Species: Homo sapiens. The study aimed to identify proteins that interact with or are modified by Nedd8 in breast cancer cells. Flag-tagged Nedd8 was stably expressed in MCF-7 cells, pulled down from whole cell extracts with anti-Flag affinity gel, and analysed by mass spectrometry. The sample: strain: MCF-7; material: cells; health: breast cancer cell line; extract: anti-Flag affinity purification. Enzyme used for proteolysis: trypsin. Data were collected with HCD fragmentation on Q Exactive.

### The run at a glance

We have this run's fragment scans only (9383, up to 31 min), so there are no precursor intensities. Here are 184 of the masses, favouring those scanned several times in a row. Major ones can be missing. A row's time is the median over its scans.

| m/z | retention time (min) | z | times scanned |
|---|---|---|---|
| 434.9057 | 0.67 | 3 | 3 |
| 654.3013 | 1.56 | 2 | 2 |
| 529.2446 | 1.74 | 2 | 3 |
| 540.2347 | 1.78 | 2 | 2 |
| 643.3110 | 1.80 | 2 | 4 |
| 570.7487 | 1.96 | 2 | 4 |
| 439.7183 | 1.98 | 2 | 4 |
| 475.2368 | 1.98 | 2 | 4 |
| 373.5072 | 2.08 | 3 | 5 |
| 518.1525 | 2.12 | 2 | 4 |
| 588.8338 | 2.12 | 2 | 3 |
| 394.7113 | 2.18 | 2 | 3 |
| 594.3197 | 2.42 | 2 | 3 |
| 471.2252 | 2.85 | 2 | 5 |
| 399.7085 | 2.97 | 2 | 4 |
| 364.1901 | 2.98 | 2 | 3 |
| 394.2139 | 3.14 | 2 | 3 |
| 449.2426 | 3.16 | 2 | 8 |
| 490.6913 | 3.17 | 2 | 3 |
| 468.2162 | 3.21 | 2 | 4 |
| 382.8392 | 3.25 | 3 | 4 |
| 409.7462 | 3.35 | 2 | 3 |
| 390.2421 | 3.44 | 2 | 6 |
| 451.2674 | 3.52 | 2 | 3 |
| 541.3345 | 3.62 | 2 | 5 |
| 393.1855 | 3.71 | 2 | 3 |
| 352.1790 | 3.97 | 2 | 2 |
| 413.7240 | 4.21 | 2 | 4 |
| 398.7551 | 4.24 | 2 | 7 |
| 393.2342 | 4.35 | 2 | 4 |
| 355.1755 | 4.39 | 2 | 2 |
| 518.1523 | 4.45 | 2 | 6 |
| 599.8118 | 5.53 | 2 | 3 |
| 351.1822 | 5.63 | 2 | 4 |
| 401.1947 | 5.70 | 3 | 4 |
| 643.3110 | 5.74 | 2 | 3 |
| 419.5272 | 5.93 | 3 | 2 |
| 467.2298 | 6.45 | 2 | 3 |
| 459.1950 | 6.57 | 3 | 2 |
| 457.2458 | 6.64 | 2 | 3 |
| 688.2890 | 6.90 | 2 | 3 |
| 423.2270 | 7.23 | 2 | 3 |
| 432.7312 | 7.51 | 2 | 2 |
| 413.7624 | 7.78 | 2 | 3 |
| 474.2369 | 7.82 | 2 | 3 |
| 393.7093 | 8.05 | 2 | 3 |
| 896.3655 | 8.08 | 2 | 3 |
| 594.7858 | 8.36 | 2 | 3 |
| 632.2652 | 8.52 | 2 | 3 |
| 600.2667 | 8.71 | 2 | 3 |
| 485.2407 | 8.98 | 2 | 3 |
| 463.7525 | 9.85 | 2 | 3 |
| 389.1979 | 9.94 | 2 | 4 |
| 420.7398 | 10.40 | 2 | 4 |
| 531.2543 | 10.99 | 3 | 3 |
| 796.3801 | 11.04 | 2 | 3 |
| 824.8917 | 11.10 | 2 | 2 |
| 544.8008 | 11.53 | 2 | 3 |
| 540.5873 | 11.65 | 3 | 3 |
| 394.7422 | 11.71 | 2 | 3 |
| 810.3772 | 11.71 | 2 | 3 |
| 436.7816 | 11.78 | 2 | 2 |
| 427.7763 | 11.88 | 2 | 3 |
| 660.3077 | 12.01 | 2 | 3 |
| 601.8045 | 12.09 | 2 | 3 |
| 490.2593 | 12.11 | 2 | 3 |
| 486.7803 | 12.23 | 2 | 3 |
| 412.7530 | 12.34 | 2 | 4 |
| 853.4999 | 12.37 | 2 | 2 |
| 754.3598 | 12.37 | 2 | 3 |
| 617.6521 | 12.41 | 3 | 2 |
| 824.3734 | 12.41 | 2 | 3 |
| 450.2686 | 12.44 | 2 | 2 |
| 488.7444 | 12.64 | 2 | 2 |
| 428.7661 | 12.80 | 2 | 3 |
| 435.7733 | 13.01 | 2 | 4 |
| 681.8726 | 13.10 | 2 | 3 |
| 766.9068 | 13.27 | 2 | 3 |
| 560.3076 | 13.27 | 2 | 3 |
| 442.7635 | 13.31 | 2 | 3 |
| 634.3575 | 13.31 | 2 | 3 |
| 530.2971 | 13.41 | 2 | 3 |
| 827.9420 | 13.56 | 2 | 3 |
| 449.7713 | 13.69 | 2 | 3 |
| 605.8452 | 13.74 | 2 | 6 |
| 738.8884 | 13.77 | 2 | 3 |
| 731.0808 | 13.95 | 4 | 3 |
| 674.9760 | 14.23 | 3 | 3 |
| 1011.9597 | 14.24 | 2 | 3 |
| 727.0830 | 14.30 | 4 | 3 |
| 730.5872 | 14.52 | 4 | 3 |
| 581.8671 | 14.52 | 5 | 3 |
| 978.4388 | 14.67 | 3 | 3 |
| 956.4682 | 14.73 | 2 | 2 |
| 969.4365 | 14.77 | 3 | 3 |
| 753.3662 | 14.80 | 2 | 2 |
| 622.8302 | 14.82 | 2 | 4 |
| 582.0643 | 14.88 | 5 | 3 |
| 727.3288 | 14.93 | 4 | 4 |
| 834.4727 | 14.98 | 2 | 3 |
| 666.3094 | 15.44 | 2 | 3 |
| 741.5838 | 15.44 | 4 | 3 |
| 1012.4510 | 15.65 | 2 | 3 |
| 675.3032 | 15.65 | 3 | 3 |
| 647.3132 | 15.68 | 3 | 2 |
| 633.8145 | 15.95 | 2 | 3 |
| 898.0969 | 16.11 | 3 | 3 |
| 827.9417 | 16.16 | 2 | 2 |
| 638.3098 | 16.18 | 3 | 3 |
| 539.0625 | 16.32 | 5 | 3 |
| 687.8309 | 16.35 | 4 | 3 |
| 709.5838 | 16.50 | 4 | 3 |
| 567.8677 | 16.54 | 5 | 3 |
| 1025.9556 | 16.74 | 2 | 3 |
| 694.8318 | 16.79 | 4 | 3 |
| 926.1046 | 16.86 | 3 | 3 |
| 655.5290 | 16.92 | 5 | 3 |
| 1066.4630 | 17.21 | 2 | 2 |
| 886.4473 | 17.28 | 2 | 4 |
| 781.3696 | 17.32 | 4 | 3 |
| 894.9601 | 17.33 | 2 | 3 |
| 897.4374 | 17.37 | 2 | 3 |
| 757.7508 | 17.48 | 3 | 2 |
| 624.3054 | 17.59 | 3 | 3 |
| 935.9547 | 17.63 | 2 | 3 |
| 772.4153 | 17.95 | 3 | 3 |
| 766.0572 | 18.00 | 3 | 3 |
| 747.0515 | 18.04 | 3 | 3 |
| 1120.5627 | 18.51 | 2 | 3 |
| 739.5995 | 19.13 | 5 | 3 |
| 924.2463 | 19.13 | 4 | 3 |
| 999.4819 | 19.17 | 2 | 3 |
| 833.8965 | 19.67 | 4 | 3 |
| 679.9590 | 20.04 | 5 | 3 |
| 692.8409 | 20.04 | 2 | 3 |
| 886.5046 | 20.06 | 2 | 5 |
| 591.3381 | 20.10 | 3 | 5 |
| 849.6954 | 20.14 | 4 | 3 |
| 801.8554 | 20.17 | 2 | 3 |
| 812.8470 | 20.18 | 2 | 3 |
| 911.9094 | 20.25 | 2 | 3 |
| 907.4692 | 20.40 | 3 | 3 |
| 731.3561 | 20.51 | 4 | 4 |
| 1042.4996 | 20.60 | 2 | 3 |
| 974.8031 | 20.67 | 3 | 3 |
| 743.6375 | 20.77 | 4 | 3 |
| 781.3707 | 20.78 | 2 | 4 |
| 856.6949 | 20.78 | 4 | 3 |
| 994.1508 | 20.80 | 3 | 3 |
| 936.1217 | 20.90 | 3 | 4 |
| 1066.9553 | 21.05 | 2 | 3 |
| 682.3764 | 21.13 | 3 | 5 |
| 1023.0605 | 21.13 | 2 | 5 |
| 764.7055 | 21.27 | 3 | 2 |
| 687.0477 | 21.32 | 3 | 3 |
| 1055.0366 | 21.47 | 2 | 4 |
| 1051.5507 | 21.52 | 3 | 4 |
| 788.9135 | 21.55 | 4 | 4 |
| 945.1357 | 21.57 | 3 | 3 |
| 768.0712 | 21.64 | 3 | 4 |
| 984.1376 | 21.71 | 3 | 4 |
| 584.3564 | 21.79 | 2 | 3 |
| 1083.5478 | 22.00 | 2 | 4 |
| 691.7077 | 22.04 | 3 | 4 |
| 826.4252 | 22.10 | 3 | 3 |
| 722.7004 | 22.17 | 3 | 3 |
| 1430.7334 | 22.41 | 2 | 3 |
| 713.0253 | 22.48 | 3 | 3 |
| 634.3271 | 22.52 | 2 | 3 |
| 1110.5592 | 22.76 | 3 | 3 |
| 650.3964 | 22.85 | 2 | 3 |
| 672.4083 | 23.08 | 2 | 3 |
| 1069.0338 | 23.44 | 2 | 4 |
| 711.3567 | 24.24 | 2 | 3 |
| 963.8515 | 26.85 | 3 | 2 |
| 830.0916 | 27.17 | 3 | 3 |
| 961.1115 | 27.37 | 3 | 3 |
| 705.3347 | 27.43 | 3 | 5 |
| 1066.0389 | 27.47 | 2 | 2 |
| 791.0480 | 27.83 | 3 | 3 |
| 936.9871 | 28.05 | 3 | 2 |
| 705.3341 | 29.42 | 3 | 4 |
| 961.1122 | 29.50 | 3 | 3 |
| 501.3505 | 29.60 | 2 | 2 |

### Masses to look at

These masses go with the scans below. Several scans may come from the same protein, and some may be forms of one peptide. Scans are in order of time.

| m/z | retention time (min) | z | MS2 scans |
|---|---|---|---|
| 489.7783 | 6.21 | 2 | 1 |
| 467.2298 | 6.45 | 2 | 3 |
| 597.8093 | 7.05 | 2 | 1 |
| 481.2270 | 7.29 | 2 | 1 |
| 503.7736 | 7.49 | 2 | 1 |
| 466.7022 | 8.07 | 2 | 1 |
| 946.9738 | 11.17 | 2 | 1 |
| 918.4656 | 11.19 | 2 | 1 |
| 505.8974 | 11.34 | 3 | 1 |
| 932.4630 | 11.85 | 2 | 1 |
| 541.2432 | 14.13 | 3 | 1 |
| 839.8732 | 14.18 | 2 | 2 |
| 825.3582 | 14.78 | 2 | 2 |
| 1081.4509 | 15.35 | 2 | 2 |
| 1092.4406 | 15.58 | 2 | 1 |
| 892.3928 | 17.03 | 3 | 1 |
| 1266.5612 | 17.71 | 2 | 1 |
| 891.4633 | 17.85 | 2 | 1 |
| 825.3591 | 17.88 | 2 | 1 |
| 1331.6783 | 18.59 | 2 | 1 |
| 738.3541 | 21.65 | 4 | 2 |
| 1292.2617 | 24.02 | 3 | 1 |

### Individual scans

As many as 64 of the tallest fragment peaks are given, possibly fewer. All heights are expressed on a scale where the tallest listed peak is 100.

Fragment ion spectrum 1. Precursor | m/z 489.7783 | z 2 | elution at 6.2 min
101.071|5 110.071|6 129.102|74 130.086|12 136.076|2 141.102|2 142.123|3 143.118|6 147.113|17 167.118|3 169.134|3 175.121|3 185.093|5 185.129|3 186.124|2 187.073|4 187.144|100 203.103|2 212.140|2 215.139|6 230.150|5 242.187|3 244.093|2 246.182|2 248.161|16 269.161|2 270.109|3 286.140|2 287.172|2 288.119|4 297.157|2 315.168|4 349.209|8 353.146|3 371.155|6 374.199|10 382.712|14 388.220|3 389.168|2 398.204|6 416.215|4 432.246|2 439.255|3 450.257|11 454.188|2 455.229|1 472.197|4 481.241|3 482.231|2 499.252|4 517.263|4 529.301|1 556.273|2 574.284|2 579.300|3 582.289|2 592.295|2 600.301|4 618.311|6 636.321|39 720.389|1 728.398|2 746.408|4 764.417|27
Leading candidate: TLKGETTTK
Est. probability: 99%
Peak identities: 147.113: y1 +K; 248.161: y2 +T; 349.209: y3 +T; 450.257: y4 +T; 579.300: y5 +E; 636.321: y6 +G; 764.417: y7 +K; 382.712: y7^2+; 439.255: y8^2+ +L; 215.139: b2 +TL; 529.301: b5 +KGE; 129.102: y1-H2O; 130.086: y1-NH3; 230.150: y2-H2O; 432.246: y4-H2O; 618.311: y6-H2O; 746.408: y7-H2O; 374.199: y7-NH3^2+; 187.144: a2; 185.093: internal-TT-H2O; 186.124: internal-KG; 187.073: internal-GE; 203.103: internal-TT; 242.187: internal-LK; 270.109: internal-GET-H2O; 288.119: internal-GET; 297.157: internal-KGE-H2O; 315.168: internal-KGE; 389.168: internal-GETT; 416.215: internal-KGET

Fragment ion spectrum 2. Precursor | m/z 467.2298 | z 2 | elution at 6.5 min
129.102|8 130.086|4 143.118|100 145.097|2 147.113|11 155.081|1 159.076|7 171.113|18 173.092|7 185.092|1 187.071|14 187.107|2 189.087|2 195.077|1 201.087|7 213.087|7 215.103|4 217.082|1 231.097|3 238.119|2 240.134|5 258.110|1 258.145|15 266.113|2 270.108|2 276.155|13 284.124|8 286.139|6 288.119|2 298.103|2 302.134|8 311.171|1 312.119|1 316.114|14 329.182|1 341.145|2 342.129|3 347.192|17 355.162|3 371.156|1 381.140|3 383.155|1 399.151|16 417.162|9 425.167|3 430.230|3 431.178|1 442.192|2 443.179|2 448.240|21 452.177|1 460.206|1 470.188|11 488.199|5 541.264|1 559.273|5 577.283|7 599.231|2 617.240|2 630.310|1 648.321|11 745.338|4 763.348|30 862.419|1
Leading candidate: AVDAETAEK
Est. probability: 99%
Peak identities: 147.113: y1 +K; 276.155: y2 +E; 347.192: y3 +A; 448.240: y4 +T; 577.283: y5 +E; 648.321: y6 +A; 763.348: y7 +D; 862.419: y8 +V; 171.113: b2 +AV; 286.139: b3 +D; 129.102: y1-H2O; 130.086: y1-NH3; 329.182: y3-H2O; 430.230: y4-H2O; 559.273: y5-H2O; 630.310: y6-H2O; 745.338: y7-H2O; 143.118: a2; 258.145: a3; 145.097: internal-TA-CO; 155.081: internal-TA-H2O; 159.076: internal-DA-CO; 173.092: internal-TA; 187.071: internal-DA; 187.107: internal-VD-CO; 201.087: internal-AE; 213.087: internal-ET-H2O; 215.103: internal-VD; 231.097: internal-ET; 284.124: internal-AET-H2O; 298.103: internal-DAE-H2O; 302.134: internal-AET; 316.114: internal-DAE; 417.162: internal-DAET; 431.178: internal-ETAE

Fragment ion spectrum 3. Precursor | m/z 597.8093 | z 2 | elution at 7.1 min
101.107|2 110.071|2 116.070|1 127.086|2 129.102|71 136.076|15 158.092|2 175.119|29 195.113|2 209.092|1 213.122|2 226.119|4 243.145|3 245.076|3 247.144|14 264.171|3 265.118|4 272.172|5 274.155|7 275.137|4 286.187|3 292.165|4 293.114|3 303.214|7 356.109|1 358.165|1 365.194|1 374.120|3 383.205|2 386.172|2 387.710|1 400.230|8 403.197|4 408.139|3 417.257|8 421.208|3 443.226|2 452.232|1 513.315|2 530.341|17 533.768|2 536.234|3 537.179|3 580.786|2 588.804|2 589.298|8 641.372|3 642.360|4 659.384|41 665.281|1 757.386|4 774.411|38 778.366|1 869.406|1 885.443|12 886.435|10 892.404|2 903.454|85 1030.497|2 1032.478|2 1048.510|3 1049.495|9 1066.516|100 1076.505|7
Leading candidate: KYEDEINKR
Est. probability: 99%
Peak identities: 175.119: y1 +R; 303.214: y2 +K; 417.257: y3 +N; 530.341: y4 +I; 659.384: y5 +E; 774.411: y6 +D; 387.710: y6^2+; 903.454: y7 +E; 452.232: y7^2+; 1066.516: y8 +Y; 292.165: b2 +KY; 421.208: b3 +E; 536.234: b4 +D; 665.281: b5 +E; 778.366: b6 +I; 892.404: b7 +N; 158.092: y1-NH3; 286.187: y2-NH3; 400.230: y3-NH3; 513.315: y4-NH3; 641.372: y5-H2O; 642.360: y5-NH3; 757.386: y6-NH3; 885.443: y7-H2O; 886.435: y7-NH3; 443.226: y7-H2O^2+; 1048.510: y8-H2O; 1049.495: y8-NH3; 274.155: b2-H2O; 275.137: b2-NH3; 403.197: b3-H2O; 101.107: a1; 264.171: a2; 588.804: precursor-H2O^2+; 589.298: precursor-NH3^2+; 243.145: internal-NK; 245.076: internal-ED; 265.118: internal-YE-CO; 293.114: internal-YE; 356.109: internal-EDE-H2O; 374.120: internal-EDE; 408.139: internal-YED; 136.076: imm(Y)

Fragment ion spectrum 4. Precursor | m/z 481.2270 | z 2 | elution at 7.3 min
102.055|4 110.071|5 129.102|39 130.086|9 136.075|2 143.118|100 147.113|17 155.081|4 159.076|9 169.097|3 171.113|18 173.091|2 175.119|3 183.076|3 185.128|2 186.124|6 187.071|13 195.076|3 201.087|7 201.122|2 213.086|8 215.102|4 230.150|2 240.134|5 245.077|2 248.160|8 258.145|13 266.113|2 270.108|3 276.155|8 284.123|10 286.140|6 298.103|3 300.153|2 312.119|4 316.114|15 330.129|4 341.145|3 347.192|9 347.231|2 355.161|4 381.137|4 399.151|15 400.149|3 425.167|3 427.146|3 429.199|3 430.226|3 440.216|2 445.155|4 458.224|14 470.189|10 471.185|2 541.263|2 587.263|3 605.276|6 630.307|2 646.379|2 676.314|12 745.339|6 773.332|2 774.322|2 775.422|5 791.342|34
Relative to scan 2, this peptide measures about 27.99 Da heavier. Shared peaks include scan 2's b2, b3, y1, y2 and y3. Moved by the same mass: scan 2's y5 to 605.276, y6 to 676.314, y7 to 791.342.
Leading candidate: AVDAET[Formyl]AEK
Est. probability: 85%
Peak identities: 147.113: y1 +K; 276.155: y2 +E; 347.192: y3 +A; 605.276: y5 +ET[Formyl]; 676.314: y6 +A; 791.342: y7 +D; 171.113: b2 +AV; 286.140: b3 +D; 129.102: y1-H2O; 130.086: y1-NH3; 458.224: y4-H2O; 587.263: y5-H2O; 773.332: y7-H2O; 774.322: y7-NH3; 143.118: a2; 258.145: a3; 159.076: internal-DA-CO; 173.091: internal-AE-CO; 183.076: internal-AE-H2O; 187.071: internal-DA; 201.087: internal-AE; 215.102: internal-VD; 298.103: internal-DAE-H2O; 312.119: internal-AET[Formyl]-H2O; 316.114: internal-DAE; 330.129: internal-AET[Formyl]; 445.155: internal-DAET[Formyl]; 102.055: imm(E)

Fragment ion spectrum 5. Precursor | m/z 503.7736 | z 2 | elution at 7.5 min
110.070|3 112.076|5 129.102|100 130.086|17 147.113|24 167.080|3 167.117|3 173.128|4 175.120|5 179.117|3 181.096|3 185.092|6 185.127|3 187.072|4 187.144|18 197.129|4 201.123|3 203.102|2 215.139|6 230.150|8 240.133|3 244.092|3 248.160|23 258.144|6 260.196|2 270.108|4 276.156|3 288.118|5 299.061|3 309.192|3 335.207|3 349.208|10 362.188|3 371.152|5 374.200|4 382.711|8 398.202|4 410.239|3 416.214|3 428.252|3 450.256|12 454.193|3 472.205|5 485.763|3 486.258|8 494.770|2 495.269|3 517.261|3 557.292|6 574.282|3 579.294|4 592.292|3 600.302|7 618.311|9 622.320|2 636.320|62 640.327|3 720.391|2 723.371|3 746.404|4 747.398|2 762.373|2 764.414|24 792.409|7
Relative to scan 1, the neutral mass is about 27.99 Da heavier. Recurring here: scan 1's y1, y2, y3, y4, y5, y6, y7 and y7^2+. Moved by the same mass: that scan's b5 to 557.292.
Leading candidate: [Formyl]-TLKGETTTK
Est. probability: 85%
Peak identities: 147.113: y1 +K; 248.160: y2 +T; 349.208: y3 +T; 450.256: y4 +T; 579.294: y5 +E; 636.320: y6 +G; 764.414: y7 +K; 382.711: y7^2+; 428.252: b4; 557.292: b5 +E; 129.102: y1-H2O; 130.086: y1-NH3; 230.150: y2-H2O; 618.311: y6-H2O; 746.404: y7-H2O; 374.200: y7-NH3^2+; 410.239: b4-H2O; 640.327: b6-H2O; 215.139: a2; 494.770: precursor-H2O^2+; 185.092: internal-TT-H2O; 187.072: internal-GE; 203.102: internal-TT; 270.108: internal-GET-H2O; 288.118: internal-GET; 416.214: internal-KGET; 495.269: precursor-H2O^2+ iso1

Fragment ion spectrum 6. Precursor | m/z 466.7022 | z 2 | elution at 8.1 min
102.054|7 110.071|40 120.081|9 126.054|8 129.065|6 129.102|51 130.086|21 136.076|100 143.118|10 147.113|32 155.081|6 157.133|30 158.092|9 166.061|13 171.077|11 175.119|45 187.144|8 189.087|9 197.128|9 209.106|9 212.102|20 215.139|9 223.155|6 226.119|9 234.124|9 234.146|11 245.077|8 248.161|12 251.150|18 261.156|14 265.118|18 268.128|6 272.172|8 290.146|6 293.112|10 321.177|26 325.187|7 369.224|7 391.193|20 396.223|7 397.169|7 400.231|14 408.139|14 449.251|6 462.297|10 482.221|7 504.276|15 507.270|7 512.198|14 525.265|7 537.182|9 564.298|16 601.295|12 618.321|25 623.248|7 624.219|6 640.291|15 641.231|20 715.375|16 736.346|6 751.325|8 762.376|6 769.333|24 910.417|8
Leading candidate: no confident match

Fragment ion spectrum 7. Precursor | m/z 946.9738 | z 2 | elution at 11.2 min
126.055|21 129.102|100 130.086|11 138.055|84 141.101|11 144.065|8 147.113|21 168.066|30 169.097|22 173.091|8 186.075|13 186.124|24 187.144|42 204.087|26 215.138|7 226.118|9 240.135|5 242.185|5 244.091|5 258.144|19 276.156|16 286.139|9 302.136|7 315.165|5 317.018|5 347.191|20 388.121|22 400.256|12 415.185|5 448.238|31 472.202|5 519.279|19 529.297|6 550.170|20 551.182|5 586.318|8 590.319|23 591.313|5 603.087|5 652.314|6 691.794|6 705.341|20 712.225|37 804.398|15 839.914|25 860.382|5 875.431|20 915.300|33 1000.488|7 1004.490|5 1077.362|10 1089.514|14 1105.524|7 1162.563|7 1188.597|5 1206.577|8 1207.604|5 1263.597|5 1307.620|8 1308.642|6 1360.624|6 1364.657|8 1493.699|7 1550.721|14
Leading candidate: TLKGE[Carbamidomethyl]TTTEAVDAATAEK
Est. probability: 55%
Other contenders: TLK[Carbamidomethyl]GETTTEAVDAATAEK (10%); TLKGETTTE[Carbamidomethyl]AVDAATAEK (5%)
Same sequence; the site is what is uncertain.
Peak identities for the leading candidate: 147.113: y1 +K; 276.156: y2 +E; 347.191: y3 +A; 448.238: y4 +T; 519.279: y5 +A; 590.319: y6 +A; 705.341: y7 +D; 804.398: y8 +V; 875.431: y9 +A; 1004.490: y10 +E; 1105.524: y11 +T; 1206.577: y12 +T; 1307.620: y13 +T; 1493.699: y14 +E[Carbamidomethyl]; 1550.721: y15 +G; 839.914: y16^2+ +K; 215.138: b2 +TL; 400.256: b4 +KG; 586.318: b5 +E[Carbamidomethyl]; 1188.597: b11; 652.314: b12^2+ +D; 129.102: y1-H2O; 130.086: y1-NH3; 258.144: y2-H2O; 1000.488: b9-H2O; 187.144: a2; 286.139: internal-AVD; 302.136: internal-TEA; 315.165: internal-AATA

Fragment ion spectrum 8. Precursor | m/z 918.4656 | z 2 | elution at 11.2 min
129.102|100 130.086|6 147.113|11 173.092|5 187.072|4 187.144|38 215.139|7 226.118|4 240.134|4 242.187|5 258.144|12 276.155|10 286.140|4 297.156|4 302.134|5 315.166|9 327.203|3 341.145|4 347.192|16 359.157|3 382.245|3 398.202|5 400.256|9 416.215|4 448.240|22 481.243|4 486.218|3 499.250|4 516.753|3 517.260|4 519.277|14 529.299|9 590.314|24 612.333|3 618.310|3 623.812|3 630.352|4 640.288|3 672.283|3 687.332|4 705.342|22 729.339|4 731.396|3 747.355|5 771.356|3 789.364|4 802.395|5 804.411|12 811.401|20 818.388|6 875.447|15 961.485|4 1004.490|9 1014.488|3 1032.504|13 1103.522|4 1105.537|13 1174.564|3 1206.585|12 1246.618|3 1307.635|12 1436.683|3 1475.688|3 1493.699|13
Leading candidate: TLKGETTTEAVDAATAEK
Est. probability: 99%
Peak identities: 147.113: y1 +K; 276.155: y2 +E; 347.192: y3 +A; 448.240: y4 +T; 519.277: y5 +A; 590.314: y6 +A; 705.342: y7 +D; 804.411: y8 +V; 875.447: y9 +A; 1004.490: y10 +E; 1105.537: y11 +T; 1206.585: y12 +T; 1307.635: y13 +T; 1436.683: y14 +E; 1493.699: y15 +G; 747.355: y15^2+; 811.401: y16^2+ +K; 215.139: b2 +TL; 400.256: b4 +KG; 529.299: b5 +E; 630.352: b6 +T; 731.396: b7 +T; 961.485: b9 +TE; 481.243: b9^2+; 1246.618: b12 +AVD; 623.812: b12^2+; 129.102: y1-H2O; 130.086: y1-NH3; 258.144: y2-H2O; 687.332: y7-H2O; 1475.688: y15-H2O; 802.395: y16-H2O^2+; 382.245: b4-H2O; 612.333: b6-H2O; 187.144: a2; 173.092: internal-AT; 187.072: internal-GE; 242.187: internal-LK; 286.140: internal-AVD; 297.156: internal-KGE-H2O; 302.134: internal-TEA; 315.166: internal-KGE; 359.157: internal-DAAT; 416.215: internal-KGET

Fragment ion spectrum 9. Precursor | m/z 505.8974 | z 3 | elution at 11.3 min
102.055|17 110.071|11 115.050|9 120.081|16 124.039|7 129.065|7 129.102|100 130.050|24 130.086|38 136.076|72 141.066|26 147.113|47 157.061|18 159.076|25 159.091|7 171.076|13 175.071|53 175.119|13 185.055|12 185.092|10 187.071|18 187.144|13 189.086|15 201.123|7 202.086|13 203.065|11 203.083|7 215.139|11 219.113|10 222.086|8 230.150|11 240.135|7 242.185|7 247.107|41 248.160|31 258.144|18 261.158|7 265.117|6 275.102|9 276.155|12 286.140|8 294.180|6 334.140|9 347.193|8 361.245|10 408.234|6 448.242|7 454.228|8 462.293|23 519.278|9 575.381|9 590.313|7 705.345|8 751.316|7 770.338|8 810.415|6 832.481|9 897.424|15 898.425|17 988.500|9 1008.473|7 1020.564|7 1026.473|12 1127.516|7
Relative to scan 8, this peptide measures about 320.25 Da lighter. The peaks in common include scan 8's y1, y2, y3, y4, y5, y6 and y7.
Leading candidate: GETTTEAVDAATAEK with a sodium ion in place of a proton (+21.982 Da) (unlocalised)
Est. probability: 90%
Peak identities: 147.113: y1 +K; 276.155: y2 +E; 347.193: y3 +A; 448.242: y4 +T; 519.278: y5 +A; 590.313: y6 +A; 705.345: y7 +D; 1026.473: y10 +E[Cation:Na]AV; 1127.516: y11 +T; 187.071: b2 +GE; 129.102: y1-H2O; 130.086: y1-NH3; 258.144: y2-H2O; 1008.473: y10-H2O; 159.076: a2; 286.140: internal-AVD; 102.055: imm(E)

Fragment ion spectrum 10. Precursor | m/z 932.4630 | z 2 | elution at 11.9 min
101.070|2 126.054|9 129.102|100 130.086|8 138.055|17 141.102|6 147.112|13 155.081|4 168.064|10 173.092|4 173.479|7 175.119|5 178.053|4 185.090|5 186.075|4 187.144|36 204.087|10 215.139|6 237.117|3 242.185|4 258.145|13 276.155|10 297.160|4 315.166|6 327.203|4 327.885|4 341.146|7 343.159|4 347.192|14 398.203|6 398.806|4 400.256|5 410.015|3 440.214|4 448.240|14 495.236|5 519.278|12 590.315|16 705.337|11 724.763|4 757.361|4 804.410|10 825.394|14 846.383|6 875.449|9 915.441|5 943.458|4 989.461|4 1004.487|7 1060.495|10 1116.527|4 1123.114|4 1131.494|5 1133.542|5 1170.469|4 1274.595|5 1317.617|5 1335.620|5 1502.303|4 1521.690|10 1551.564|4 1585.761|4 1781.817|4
Relative to scan 8, the neutral mass is about 27.99 Da heavier. Shared peaks include scan 8's y3, y4, y5, y6, y7, y8, y9 and y10. Shifted by that mass, divided by the ion's charge: that scan's b9 to 989.461, b9^2+ to 495.236, b12 to 1274.595, y11 to 1133.542, y13 to 1335.620.
Leading candidate: TLKGETTT[Formyl]EAVDAATAEK
Est. probability: 75%
Other contenders: TLKGETT[Formyl]TEAVDAATAEK (10%); TLKGET[Formyl]TTEAVDAATAEK (5%)
Same sequence; the site is what is uncertain.
Peak identities for the leading candidate: 147.112: y1 +K; 276.155: y2 +E; 347.192: y3 +A; 448.240: y4 +T; 519.278: y5 +A; 590.315: y6 +A; 705.337: y7 +D; 804.410: y8 +V; 875.449: y9 +A; 1004.487: y10 +E; 1133.542: y11 +T[Formyl]; 1335.620: y13 +TT; 1521.690: y15 +GE; 825.394: y16^2+ +K; 215.139: b2 +TL; 400.256: b4 +KG; 989.461: b9; 495.236: b9^2+; 1274.595: b12 +AVD; 129.102: y1-H2O; 130.086: y1-NH3; 258.145: y2-H2O; 1317.617: y13-H2O; 187.144: a2; 155.081: internal-AT-H2O; 173.092: internal-AT; 242.185: internal-LK; 315.166: internal-KGE

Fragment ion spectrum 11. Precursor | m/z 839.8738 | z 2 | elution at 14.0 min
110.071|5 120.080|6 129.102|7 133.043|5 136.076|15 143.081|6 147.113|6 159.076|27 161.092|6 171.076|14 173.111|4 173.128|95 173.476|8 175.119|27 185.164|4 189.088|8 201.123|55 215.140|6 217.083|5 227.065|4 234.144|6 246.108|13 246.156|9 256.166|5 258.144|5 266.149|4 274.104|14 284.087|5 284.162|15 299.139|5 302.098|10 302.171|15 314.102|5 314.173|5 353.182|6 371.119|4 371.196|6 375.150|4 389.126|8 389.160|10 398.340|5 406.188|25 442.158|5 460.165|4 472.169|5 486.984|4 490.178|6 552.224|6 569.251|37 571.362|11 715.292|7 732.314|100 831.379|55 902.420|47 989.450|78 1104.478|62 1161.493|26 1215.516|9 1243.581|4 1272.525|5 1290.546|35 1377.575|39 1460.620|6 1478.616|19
Leading candidate: SLTSE[Carbamidomethyl]DSAVYYC[Carbamidomethyl]AR
Est. probability: 55%
Other contenders: SLTSED[Carbamidomethyl]SAVYYC[Carbamidomethyl]AR (20%)
Same sequence; the site is what is uncertain.
Peak identities for the leading candidate: 175.119: y1 +R; 246.156: y2 +A; 406.188: y3 +C[Carbamidomethyl]; 569.251: y4 +Y; 732.314: y5 +Y; 831.379: y6 +V; 902.420: y7 +A; 989.450: y8 +S; 1104.478: y9 +D; 1290.546: y10 +E[Carbamidomethyl]; 1377.575: y11 +S; 1478.616: y12 +T; 201.123: b2 +SL; 302.171: b3 +T; 389.160: y3-NH3; 552.224: y4-NH3; 715.292: y5-NH3; 1272.525: y10-H2O; 1460.620: y12-H2O; 284.162: b3-H2O; 371.196: b4-H2O; 173.128: a2; 159.076: internal-SA; 161.092: internal-TS-CO; 171.076: internal-TS-H2O; 189.088: internal-TS; 215.140: internal-LT; 246.108: internal-SE[Carbamidomethyl]-CO; 258.144: internal-SAV; 274.104: internal-SE[Carbamidomethyl]; 284.087: internal-E[Carbamidomethyl]D-H2O; 302.098: internal-E[Carbamidomethyl]D; 375.150: internal-TSE[Carbamidomethyl]; 460.165: internal-E[Carbamidomethyl]DSA; 490.178: internal-TSE[Carbamidomethyl]D; 133.043: imm(C(cam)); 136.076: imm(Y)

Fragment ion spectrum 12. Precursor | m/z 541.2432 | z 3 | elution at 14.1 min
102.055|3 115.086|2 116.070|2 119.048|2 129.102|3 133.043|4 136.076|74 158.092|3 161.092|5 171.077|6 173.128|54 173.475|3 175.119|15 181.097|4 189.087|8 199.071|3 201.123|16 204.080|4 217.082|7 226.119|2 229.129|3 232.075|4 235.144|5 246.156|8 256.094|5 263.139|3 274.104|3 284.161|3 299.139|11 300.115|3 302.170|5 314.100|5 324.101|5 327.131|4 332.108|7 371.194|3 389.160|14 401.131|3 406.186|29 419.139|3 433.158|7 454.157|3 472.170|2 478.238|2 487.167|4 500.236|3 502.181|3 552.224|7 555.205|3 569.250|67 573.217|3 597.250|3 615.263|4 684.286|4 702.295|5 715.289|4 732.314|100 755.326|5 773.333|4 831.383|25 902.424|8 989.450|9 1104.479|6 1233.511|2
Leading candidate: SLTSEDSAVYYC[Carbamidomethyl]AR
Est. probability: 99%
Peak identities: 175.119: y1 +R; 246.156: y2 +A; 406.186: y3 +C[Carbamidomethyl]; 569.250: y4 +Y; 732.314: y5 +Y; 831.383: y6 +V; 902.424: y7 +A; 989.450: y8 +S; 1104.479: y9 +D; 1233.511: y10 +E; 201.123: b2 +SL; 302.170: b3 +T; 158.092: y1-NH3; 229.129: y2-NH3; 389.160: y3-NH3; 552.224: y4-NH3; 715.289: y5-NH3; 284.161: b3-H2O; 371.194: b4-H2O; 500.236: b5-H2O; 615.263: b6-H2O; 702.295: b7-H2O; 773.333: b8-H2O; 173.128: a2; 161.092: internal-TS-CO; 171.077: internal-TS-H2O; 189.087: internal-TS; 199.071: internal-SE-H2O; 204.080: internal-C[Carbamidomethyl]A-CO; 217.082: internal-SE; 232.075: internal-C[Carbamidomethyl]A; 235.144: internal-VY-CO; 256.094: internal-DSA-H2O; 263.139: internal-VY; 274.104: internal-DSA; 314.100: internal-SED-H2O; 324.101: internal-YC[Carbamidomethyl]; 332.108: internal-SED; 419.139: internal-SEDS; 433.158: internal-TSED; 487.167: internal-YYC[Carbamidomethyl]; 102.055: imm(E); 133.043: imm(C(cam)); 136.076: imm(Y)

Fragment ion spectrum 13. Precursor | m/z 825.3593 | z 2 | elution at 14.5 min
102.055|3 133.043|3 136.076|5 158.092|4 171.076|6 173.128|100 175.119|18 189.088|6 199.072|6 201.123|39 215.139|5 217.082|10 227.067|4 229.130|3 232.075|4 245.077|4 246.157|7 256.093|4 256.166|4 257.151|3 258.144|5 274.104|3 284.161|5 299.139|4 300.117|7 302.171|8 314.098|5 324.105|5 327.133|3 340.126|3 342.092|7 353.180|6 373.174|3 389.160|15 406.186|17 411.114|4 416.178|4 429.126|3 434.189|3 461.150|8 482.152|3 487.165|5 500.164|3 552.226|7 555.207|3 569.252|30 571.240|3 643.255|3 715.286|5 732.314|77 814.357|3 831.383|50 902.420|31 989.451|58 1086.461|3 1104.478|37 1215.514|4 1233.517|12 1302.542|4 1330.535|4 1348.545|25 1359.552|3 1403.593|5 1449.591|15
Compared with scan 12, the neutral mass is about 28.00 Da heavier. Shared peaks include scan 12's y3, y4, y5, y6, y7, y8, y9 and y10.
Leading candidate: SLTS[Formyl]EDSAVYYC[Carbamidomethyl]AR
Est. probability: 90%
Peak identities: 175.119: y1 +R; 246.157: y2 +A; 406.186: y3 +C[Carbamidomethyl]; 569.252: y4 +Y; 732.314: y5 +Y; 831.383: y6 +V; 902.420: y7 +A; 989.451: y8 +S; 1104.478: y9 +D; 1233.517: y10 +E; 1348.545: y11 +S[Formyl]; 1449.591: y12 +T; 201.123: b2 +SL; 302.171: b3 +T; 158.092: y1-NH3; 229.130: y2-NH3; 389.160: y3-NH3; 552.226: y4-NH3; 715.286: y5-NH3; 814.357: y6-NH3; 1086.461: y9-H2O; 1215.514: y10-H2O; 1330.535: y11-H2O; 284.161: b3-H2O; 643.255: b6-H2O; 173.128: a2; 189.088: internal-TS[Formyl]-CO; 199.072: internal-TS[Formyl]-H2O; 215.139: internal-LT; 217.082: internal-TS[Formyl]; 227.067: internal-S[Formyl]E-H2O; 232.075: internal-C[Carbamidomethyl]A; 245.077: internal-S[Formyl]E; 256.093: internal-DSA-H2O; 258.144: internal-SAV; 274.104: internal-DSA; 299.139: internal-YY-CO; 327.133: internal-YY; 373.174: internal-DSAV; 461.150: internal-TS[Formyl]ED; 487.165: internal-YYC[Carbamidomethyl]; 102.055: imm(E); 133.043: imm(C(cam)); 136.076: imm(Y)

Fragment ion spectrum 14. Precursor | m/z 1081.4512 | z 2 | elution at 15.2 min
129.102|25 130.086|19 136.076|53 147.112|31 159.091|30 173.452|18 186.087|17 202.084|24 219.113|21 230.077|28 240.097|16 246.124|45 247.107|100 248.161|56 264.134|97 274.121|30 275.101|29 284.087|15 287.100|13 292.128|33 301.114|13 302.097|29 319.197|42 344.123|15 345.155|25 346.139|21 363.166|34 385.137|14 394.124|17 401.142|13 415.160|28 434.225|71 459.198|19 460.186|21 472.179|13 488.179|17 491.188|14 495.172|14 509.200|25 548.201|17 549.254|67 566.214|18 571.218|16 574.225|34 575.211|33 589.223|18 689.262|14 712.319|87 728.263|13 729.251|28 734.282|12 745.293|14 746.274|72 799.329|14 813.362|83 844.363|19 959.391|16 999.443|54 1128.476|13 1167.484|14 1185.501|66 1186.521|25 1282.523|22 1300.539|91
Leading candidate: QYANDNGVDGEWTYDDATK
Est. probability: 99%
Peak identities: 147.112: y1 +K; 248.161: y2 +T; 319.197: y3 +A; 434.225: y4 +D; 549.254: y5 +D; 712.319: y6 +Y; 813.362: y7 +T; 999.443: y8 +W; 1128.476: y9 +E; 1185.501: y10 +G; 1300.539: y11 +D; 292.128: b2 +QY; 363.166: b3 +A; 129.102: y1-H2O; 130.086: y1-NH3; 1167.484: y10-H2O; 1282.523: y11-H2O; 274.121: b2-H2O; 275.101: b2-NH3; 345.155: b3-H2O; 346.139: b3-NH3; 459.198: b4-H2O; 460.186: b4-NH3; 574.225: b5-H2O; 575.211: b5-NH3; 689.262: b6-NH3; 745.293: b7-H2O; 746.274: b7-NH3; 844.363: b8-H2O; 959.391: b9-H2O; 264.134: a2; 186.087: internal-AN; 230.077: internal-ND; 284.087: internal-DGE-H2O; 287.100: internal-DNG; 301.114: internal-AND; 302.097: internal-DGE; 344.123: internal-NDN; 394.124: internal-YDD; 401.142: internal-NDNG; 415.160: internal-ANDN; 488.179: internal-DGEW; 495.172: internal-TYDD; 136.076: imm(Y); 159.091: imm(W)

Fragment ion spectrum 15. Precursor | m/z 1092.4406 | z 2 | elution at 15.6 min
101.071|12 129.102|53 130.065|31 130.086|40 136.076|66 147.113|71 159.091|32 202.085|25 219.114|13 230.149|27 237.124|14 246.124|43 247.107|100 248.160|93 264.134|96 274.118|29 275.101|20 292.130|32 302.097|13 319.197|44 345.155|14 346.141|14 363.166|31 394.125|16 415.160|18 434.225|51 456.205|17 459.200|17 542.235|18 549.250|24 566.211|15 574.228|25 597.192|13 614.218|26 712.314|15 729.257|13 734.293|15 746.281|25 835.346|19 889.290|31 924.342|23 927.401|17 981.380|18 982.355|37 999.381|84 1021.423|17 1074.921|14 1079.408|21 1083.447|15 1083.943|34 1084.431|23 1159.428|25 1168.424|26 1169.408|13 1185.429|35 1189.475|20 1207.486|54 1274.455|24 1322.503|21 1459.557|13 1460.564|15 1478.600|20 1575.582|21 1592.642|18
Against scan 14, this peptide measures about 21.98 Da heavier. The peaks in common include scan 14's b2, b3, y1, y2, y3 and y4. Moved by the same mass: scan 14's y6 to 734.293, y7 to 835.346, y8 to 1021.423, y10 to 1207.486, y11 to 1322.503.
Leading candidate: QYANDNGVDGEWTYDDATK + a sodium ion in place of a proton (+21.982 Da) (site open)
Est. probability: 90%
Peak identities: 147.113: y1 +K; 248.160: y2 +T; 319.197: y3 +A; 434.225: y4 +D; 734.293: y6 +YD[Cation:Na]; 835.346: y7 +T; 1021.423: y8 +W; 1207.486: y10 +GE; 1322.503: y11 +D; 1478.600: y13 +GV; 1592.642: y14 +N; 292.130: b2 +QY; 363.166: b3 +A; 129.102: y1-H2O; 130.086: y1-NH3; 230.149: y2-H2O; 1189.475: y10-H2O; 274.118: b2-H2O; 275.101: b2-NH3; 345.155: b3-H2O; 346.141: b3-NH3; 459.200: b4-H2O; 574.228: b5-H2O; 101.071: a1; 264.134: a2; 302.097: internal-DGE; 136.076: imm(Y); 159.091: imm(W)

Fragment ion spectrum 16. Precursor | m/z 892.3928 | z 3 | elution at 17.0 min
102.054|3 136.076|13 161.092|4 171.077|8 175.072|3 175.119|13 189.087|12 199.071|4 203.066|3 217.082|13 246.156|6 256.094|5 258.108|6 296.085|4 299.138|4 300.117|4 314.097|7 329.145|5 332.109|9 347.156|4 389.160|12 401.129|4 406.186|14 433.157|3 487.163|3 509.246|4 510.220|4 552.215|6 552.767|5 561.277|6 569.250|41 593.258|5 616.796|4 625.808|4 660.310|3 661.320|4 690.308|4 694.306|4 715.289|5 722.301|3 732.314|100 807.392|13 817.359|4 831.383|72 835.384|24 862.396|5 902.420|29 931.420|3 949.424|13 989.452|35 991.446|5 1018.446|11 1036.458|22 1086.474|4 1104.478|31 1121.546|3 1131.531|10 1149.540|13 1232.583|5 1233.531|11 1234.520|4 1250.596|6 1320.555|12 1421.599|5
Leading candidate: SSSATYMQLSTPTSEDSAVYYC[Carbamidomethyl]AR
Est. probability: 99%
Peak identities: 175.119: y1 +R; 246.156: y2 +A; 406.186: y3 +C[Carbamidomethyl]; 569.250: y4 +Y; 732.314: y5 +Y; 831.383: y6 +V; 902.420: y7 +A; 989.452: y8 +S; 1104.478: y9 +D; 1233.531: y10 +E; 1320.555: y11 +S; 1421.599: y12 +T; 175.072: b2 +SS; 389.160: y3-NH3; 715.289: y5-NH3; 1086.474: y9-H2O; 161.092: internal-ST-CO; 171.077: internal-ST-H2O; 189.087: internal-ST; 199.071: internal-SE-H2O; 203.066: internal-DS; 217.082: internal-SE; 314.097: internal-SED-H2O; 332.109: internal-SED; 347.156: internal-SSAT; 433.157: internal-TSED; 487.163: internal-YYC[Carbamidomethyl]; 102.054: imm(E); 136.076: imm(Y)

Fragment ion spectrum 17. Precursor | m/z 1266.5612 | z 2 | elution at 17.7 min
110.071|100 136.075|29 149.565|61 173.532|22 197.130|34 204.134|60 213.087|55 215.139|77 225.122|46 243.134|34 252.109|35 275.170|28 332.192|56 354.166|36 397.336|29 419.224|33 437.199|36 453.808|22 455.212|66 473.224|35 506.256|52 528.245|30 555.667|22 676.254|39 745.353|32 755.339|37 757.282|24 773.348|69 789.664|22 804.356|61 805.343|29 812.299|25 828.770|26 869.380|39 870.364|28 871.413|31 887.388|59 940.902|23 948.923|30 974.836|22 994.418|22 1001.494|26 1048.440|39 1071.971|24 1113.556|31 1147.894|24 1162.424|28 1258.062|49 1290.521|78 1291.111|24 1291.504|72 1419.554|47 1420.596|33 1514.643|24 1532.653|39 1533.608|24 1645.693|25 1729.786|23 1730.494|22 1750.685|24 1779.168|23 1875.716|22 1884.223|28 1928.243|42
Leading candidate: EIETYHNLLEGGQEDFESSGAGK, carrying a sodium ion in place of a proton (+21.982 Da) at an undetermined site
Est. probability: 90%
Peak identities: 204.134: y2 +GK; 275.170: y3 +A; 332.192: y4 +G; 419.224: y5 +S; 506.256: y6 +S; 804.356: y8 +FE[Cation:Na]; 1290.521: y13; 1419.554: y14 +E; 1532.653: y15 +L; 948.923: y18^2+ +HNL; 243.134: b2 +EI; 473.224: b4 +ET; 773.348: b6 +YH; 887.388: b7 +N; 1113.556: b9 +LL; 1514.643: y15-H2O; 1071.971: y20-H2O^2+; 225.122: b2-H2O; 354.166: b3-H2O; 455.212: b4-H2O; 755.339: b6-H2O; 869.380: b7-H2O; 870.364: b7-NH3; 215.139: a2; 745.353: a6; 1258.062: precursor-NH3^2+; 252.109: internal-HN; 110.071: imm(H); 136.075: imm(Y)

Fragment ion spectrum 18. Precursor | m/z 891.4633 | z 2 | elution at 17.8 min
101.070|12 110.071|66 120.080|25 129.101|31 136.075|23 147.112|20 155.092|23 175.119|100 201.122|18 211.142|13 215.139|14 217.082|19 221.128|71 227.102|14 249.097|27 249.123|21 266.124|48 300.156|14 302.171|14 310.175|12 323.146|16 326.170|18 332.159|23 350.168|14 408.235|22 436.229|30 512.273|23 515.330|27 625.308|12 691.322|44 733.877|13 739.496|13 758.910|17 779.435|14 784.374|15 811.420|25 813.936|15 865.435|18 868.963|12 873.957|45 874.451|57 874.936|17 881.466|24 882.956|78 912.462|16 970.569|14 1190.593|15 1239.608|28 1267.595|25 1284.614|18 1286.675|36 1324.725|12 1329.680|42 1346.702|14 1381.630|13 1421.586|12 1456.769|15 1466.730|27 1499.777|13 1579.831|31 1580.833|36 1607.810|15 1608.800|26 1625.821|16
Leading candidate: HQGLPQEVLNENLLR with a sodium ion in place of a proton (+21.982 Da); the site is not settled
Est. probability: 90%
Peak identities: 175.119: y1 +R; 515.330: y4 +NLL; 970.569: y8; 1346.702: y11 +PQE[Cation:Na]; 758.910: y13^2+ +GL; 266.124: b2 +HQ; 323.146: b3 +G; 436.229: b4 +L; 1267.595: b11; 1381.630: b12 +N; 691.322: b12^2+; 1607.810: b14 +LL; 1329.680: y11-NH3; 1499.777: y13-NH3; 813.936: y14-H2O^2+; 249.097: b2-NH3; 625.308: b11-H2O^2+; 408.235: a4; 1239.608: a11; 882.956: precursor-NH3^2+; 101.070: imm(Q); 110.071: imm(H); 1608.800: b14 iso1

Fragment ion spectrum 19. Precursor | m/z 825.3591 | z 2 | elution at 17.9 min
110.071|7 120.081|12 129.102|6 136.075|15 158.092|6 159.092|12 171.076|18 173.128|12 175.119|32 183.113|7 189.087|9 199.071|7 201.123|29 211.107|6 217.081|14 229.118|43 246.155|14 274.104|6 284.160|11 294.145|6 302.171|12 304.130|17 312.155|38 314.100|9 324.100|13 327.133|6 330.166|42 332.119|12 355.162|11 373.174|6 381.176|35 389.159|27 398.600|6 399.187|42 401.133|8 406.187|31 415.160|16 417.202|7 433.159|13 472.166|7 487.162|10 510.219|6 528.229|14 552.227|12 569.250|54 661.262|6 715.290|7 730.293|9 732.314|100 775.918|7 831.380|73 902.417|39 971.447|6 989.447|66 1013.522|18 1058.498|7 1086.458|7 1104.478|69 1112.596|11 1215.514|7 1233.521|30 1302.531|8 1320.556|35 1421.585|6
Same precursor as scan 13, but 3 min later. A modification may sit on another residue here, which would move the fragments between the two sites. The peaks in common include that scan's y3, y4, y5, y6, y7, y8, y9 and y10.
Leading candidate: [Formyl]-SLTSEDSAVYYC[Carbamidomethyl]AR
Est. probability: 80%
Other contenders: S[Formyl]LTSEDSAVYYC[Carbamidomethyl]AR (5%)
Same sequence; the site is what is uncertain.
Peak identities for the leading candidate: 175.119: y1 +R; 246.155: y2 +A; 406.187: y3 +C[Carbamidomethyl]; 569.250: y4 +Y; 732.314: y5 +Y; 831.380: y6 +V; 902.417: y7 +A; 989.447: y8 +S; 1104.478: y9 +D; 1233.521: y10 +E; 1320.556: y11 +S; 1421.585: y12 +T; 229.118: b2 +[Formyl]-SL; 330.166: b3 +T; 417.202: b4 +S; 661.262: b6 +ED; 158.092: y1-NH3; 389.159: y3-NH3; 552.227: y4-NH3; 715.290: y5-NH3; 971.447: y8-H2O; 1086.458: y9-H2O; 1215.514: y10-H2O; 1302.531: y11-H2O; 211.107: b2-H2O; 312.155: b3-H2O; 399.187: b4-H2O; 528.229: b5-H2O; 730.293: b7-H2O; 201.123: a2; 302.171: a3; 171.076: internal-TS-H2O; 189.087: internal-TS; 199.071: internal-SE-H2O; 217.081: internal-SE; 274.104: internal-DSA; 324.100: internal-YC[Carbamidomethyl]; 327.133: internal-YY; 373.174: internal-DSAV; 433.159: internal-TSED; 487.162: internal-YYC[Carbamidomethyl]; 136.075: imm(Y)

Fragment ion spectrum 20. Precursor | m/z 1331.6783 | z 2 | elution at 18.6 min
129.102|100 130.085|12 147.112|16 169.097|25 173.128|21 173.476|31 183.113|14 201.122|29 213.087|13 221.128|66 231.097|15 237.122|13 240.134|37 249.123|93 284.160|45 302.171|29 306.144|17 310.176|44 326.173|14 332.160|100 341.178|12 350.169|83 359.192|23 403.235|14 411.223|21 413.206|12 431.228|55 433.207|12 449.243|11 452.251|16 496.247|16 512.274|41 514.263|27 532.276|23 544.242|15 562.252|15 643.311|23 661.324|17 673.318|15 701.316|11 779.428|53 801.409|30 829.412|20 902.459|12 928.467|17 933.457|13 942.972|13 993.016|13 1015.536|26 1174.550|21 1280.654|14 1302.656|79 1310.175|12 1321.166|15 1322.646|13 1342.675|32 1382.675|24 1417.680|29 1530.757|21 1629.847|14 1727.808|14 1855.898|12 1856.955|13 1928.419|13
Leading candidate: TFTVTEKPEVIDASELTPAVTTYK with a sodium ion in place of a proton (+21.982 Da) (unlocalised)
Est. probability: 90%
Peak identities: 147.112: y1 +K; 310.176: y2 +Y; 411.223: y3 +T; 512.274: y4 +T; 779.428: y7 +PAV; 1280.654: y12; 1417.680: y13 +D[Cation:Na]; 1530.757: y14 +I; 1629.847: y15 +V; 1855.898: y17 +PE; 928.467: y17^2+; 249.123: b2 +TF; 350.169: b3 +T; 449.243: b4 +V; 1382.675: b12; 129.102: y1-H2O; 130.085: y1-NH3; 332.160: b3-H2O; 431.228: b4-H2O; 532.276: b5-H2O; 661.324: b6-H2O; 933.457: b17-H2O^2+; 221.128: a2; 1322.646: precursor-H2O^2+; 169.097: internal-PA; 173.128: internal-TV-CO; 183.113: internal-TV-H2O; 201.122: internal-TV; 213.087: internal-TE-H2O; 231.097: internal-TE; 284.160: internal-TVT-H2O; 302.171: internal-TVT; 326.173: internal-PEV; 359.192: internal-TEK

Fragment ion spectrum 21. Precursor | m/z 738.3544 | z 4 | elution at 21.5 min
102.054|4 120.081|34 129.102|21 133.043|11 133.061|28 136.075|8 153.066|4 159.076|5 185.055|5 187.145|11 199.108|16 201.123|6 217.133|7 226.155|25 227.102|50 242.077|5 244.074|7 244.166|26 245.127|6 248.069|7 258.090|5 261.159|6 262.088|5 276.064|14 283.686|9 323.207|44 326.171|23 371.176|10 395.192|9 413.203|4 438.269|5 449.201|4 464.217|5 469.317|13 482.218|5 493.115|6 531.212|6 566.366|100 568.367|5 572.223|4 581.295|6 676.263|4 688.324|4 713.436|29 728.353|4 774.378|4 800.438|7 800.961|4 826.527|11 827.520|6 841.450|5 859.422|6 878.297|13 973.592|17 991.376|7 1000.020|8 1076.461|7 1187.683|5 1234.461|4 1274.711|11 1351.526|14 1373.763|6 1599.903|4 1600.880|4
Leading candidate: DC[Carbamidomethyl]GC[Carbamidomethyl]KPC[Carbamidomethyl]IC[Carbamidomethyl]TVPEVSS[Formyl]VFIFPPKPK
Est. probability: 80%
Other contenders: DC[Carbamidomethyl]GC[Carbamidomethyl]KPC[Carbamidomethyl]IC[Carbamidomethyl]TVPEVS[Formyl]SVFIFPPKPK (5%)
Same sequence; the site is what is uncertain.
Peak identities for the leading candidate: 244.166: y2 +PK; 469.317: y4 +PK; 566.366: y5 +P; 283.686: y5^2+; 713.436: y6 +F; 826.527: y7 +I; 973.592: y8 +F; 1187.683: y10 +S[Formyl]V; 1274.711: y11 +S; 1373.763: y12 +V; 1599.903: y14 +PE; 800.438: y14^2+; 276.064: b2 +DC[Carbamidomethyl]; 493.115: b4 +GC[Carbamidomethyl]; 878.297: b7 +KPC[Carbamidomethyl]; 991.376: b8 +I; 1351.526: b11 +C[Carbamidomethyl]TV; 676.263: b11^2+; 129.102: y1-H2O; 226.155: y2-H2O; 841.450: y15-NH3^2+; 1234.461: b10-H2O; 248.069: a2; 199.108: internal-PE-CO; 201.123: internal-TV; 217.133: internal-FP-CO; 227.102: internal-PE; 244.074: internal-C[Carbamidomethyl]T-H2O; 245.127: internal-FP; 258.090: internal-PC[Carbamidomethyl]; 261.159: internal-FI; 262.088: internal-C[Carbamidomethyl]T; 323.207: internal-PPK; 326.171: internal-VPE; 371.176: internal-PC[Carbamidomethyl]I; 413.203: internal-PEVS; 449.201: internal-SS[Formyl]VF; 102.054: imm(E); 120.081: imm(F); 133.043: imm(C(cam))

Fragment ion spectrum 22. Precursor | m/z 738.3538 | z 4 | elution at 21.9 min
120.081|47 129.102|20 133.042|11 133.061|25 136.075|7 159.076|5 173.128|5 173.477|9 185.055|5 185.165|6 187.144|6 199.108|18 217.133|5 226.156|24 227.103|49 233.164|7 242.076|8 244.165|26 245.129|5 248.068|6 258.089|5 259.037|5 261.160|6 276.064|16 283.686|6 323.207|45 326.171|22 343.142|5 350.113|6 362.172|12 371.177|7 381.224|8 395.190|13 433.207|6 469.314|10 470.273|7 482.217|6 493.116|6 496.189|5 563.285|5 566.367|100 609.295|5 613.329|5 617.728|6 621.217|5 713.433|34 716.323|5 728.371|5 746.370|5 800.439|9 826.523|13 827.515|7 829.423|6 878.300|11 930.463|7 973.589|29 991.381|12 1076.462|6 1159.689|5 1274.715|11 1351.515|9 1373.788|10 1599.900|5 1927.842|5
Leading candidate: DC[Carbamidomethyl]GC[Carbamidomethyl]KPC[Carbamidomethyl]IC[Carbamidomethyl]TVPEVS[Formyl]SVFIFPPKPK
Est. probability: 85%
Other contenders: DC[Carbamidomethyl]GC[Carbamidomethyl]KPC[Carbamidomethyl]IC[Carbamidomethyl]TVPEVSS[Formyl]VFIFPPKPK (5%)
Same sequence; the site is what is uncertain.
Peak identities for the leading candidate: 244.165: y2 +PK; 469.314: y4 +PK; 566.367: y5 +P; 283.686: y5^2+; 713.433: y6 +F; 826.523: y7 +I; 973.589: y8 +F; 1159.689: y10 +SV; 1274.715: y11 +S[Formyl]; 1373.788: y12 +V; 1599.900: y14 +PE; 800.439: y14^2+; 276.064: b2 +DC[Carbamidomethyl]; 493.116: b4 +GC[Carbamidomethyl]; 621.217: b5 +K; 878.300: b7 +PC[Carbamidomethyl]; 991.381: b8 +I; 496.189: b8^2+; 1351.515: b11 +C[Carbamidomethyl]TV; 129.102: y1-H2O; 226.156: y2-H2O; 617.728: b10-H2O^2+; 248.068: a2; 199.108: internal-PE-CO; 217.133: internal-FP-CO; 227.103: internal-PE; 233.164: internal-FI-CO; 245.129: internal-FP; 258.089: internal-PC[Carbamidomethyl]; 261.160: internal-FI; 323.207: internal-PPK; 326.171: internal-VPE; 371.177: internal-PC[Carbamidomethyl]I; 470.273: internal-FPPK; 120.081: imm(F); 133.042: imm(C(cam))

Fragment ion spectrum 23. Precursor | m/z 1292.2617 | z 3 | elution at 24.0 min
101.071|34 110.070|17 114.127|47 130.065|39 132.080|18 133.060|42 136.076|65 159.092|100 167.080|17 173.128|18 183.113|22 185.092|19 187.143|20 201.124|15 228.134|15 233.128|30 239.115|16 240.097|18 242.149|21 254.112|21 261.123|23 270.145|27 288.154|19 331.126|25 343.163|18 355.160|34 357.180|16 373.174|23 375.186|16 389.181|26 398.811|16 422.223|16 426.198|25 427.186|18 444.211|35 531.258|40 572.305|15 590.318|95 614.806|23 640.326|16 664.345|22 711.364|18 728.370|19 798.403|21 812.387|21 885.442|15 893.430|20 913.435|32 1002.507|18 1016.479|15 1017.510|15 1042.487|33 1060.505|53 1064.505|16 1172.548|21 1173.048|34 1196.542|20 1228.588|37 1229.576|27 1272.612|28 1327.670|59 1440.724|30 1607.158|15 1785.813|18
Leading candidate: unidentified

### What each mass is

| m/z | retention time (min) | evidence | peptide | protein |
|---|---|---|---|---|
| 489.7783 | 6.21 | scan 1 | TLKGETTTK | spg of Streptococcus sp., a contaminant |
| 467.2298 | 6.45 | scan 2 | AVDAETAEK | spg of Streptococcus sp., a contaminant |
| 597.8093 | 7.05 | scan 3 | KYEDEINKR | KRT1 (or a close relative), a contaminant |
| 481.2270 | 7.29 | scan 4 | AVDAET[Formyl]AEK | spg of Streptococcus sp., a contaminant |
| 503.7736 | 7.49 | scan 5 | [Formyl]-TLKGETTTK | spg of Streptococcus sp., a contaminant |
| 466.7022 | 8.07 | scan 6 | not assigned | - |
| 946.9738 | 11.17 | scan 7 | TLKGE[Carbamidomethyl]TTTEAVDAATAEK (uncertain) | spg of Streptococcus sp., a contaminant, if the peptide is right |
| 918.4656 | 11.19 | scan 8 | TLKGETTTEAVDAATAEK | spg of Streptococcus sp., a contaminant |
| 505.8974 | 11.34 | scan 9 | GETTTEAVDAATAEK and a sodium ion in place of a proton (+21.982 Da), position not fixed by the fragments | spg of Streptococcus sp., a contaminant |
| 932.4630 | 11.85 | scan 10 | TLKGETTT[Formyl]EAVDAATAEK (site uncertain) | spg of Streptococcus sp., a contaminant |
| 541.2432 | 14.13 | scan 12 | SLTSEDSAVYYC[Carbamidomethyl]AR | - |
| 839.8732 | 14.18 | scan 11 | SLTSE[Carbamidomethyl]DSAVYYC[Carbamidomethyl]AR (uncertain) | - |
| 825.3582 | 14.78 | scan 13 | SLTS[Formyl]EDSAVYYC[Carbamidomethyl]AR | - |
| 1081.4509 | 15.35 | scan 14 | QYANDNGVDGEWTYDDATK | spg of Streptococcus sp., a contaminant |
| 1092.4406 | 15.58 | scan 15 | QYANDNGVDGEWTYDDATK + a sodium ion in place of a proton (+21.982 Da) (site open) | spg of Streptococcus sp., a contaminant |
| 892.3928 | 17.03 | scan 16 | SSSATYMQLSTPTSEDSAVYYC[Carbamidomethyl]AR | - |
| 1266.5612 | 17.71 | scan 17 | EIETYHNLLEGGQEDFESSGAGK plus a sodium ion in place of a proton (+21.982 Da), site not determined | KRT9 (or a close relative), a contaminant |
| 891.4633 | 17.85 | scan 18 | HQGLPQEVLNENLLR and a sodium ion in place of a proton (+21.982 Da), position not fixed by the fragments | CSN1S1 of Bos taurus, a contaminant |
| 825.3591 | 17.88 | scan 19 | [Formyl]-SLTSEDSAVYYC[Carbamidomethyl]AR (site uncertain) | - |
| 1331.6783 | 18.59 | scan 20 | TFTVTEKPEVIDASELTPAVTTYK, carrying a sodium ion in place of a proton (+21.982 Da) at an undetermined site | spg of Streptococcus sp., a contaminant |
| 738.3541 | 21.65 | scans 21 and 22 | DC[Carbamidomethyl]GC[Carbamidomethyl]KPC[Carbamidomethyl]IC[Carbamidomethyl]TVPEVS[Formyl]SVFIFPPKPK (site uncertain) | - |
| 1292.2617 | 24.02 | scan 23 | not assigned | - |

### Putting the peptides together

- Scans 1, 2, 4, 5, 8, 9, 10, 14, 15 and 20: 6 peptides of Immunoglobulin G-binding protein G (spg, P06654, Streptococcus sp.), a common contaminant. These scans cover residues 237-254, 258-300 and 307-324 of its 448 residues. Scan 7 may belong here too.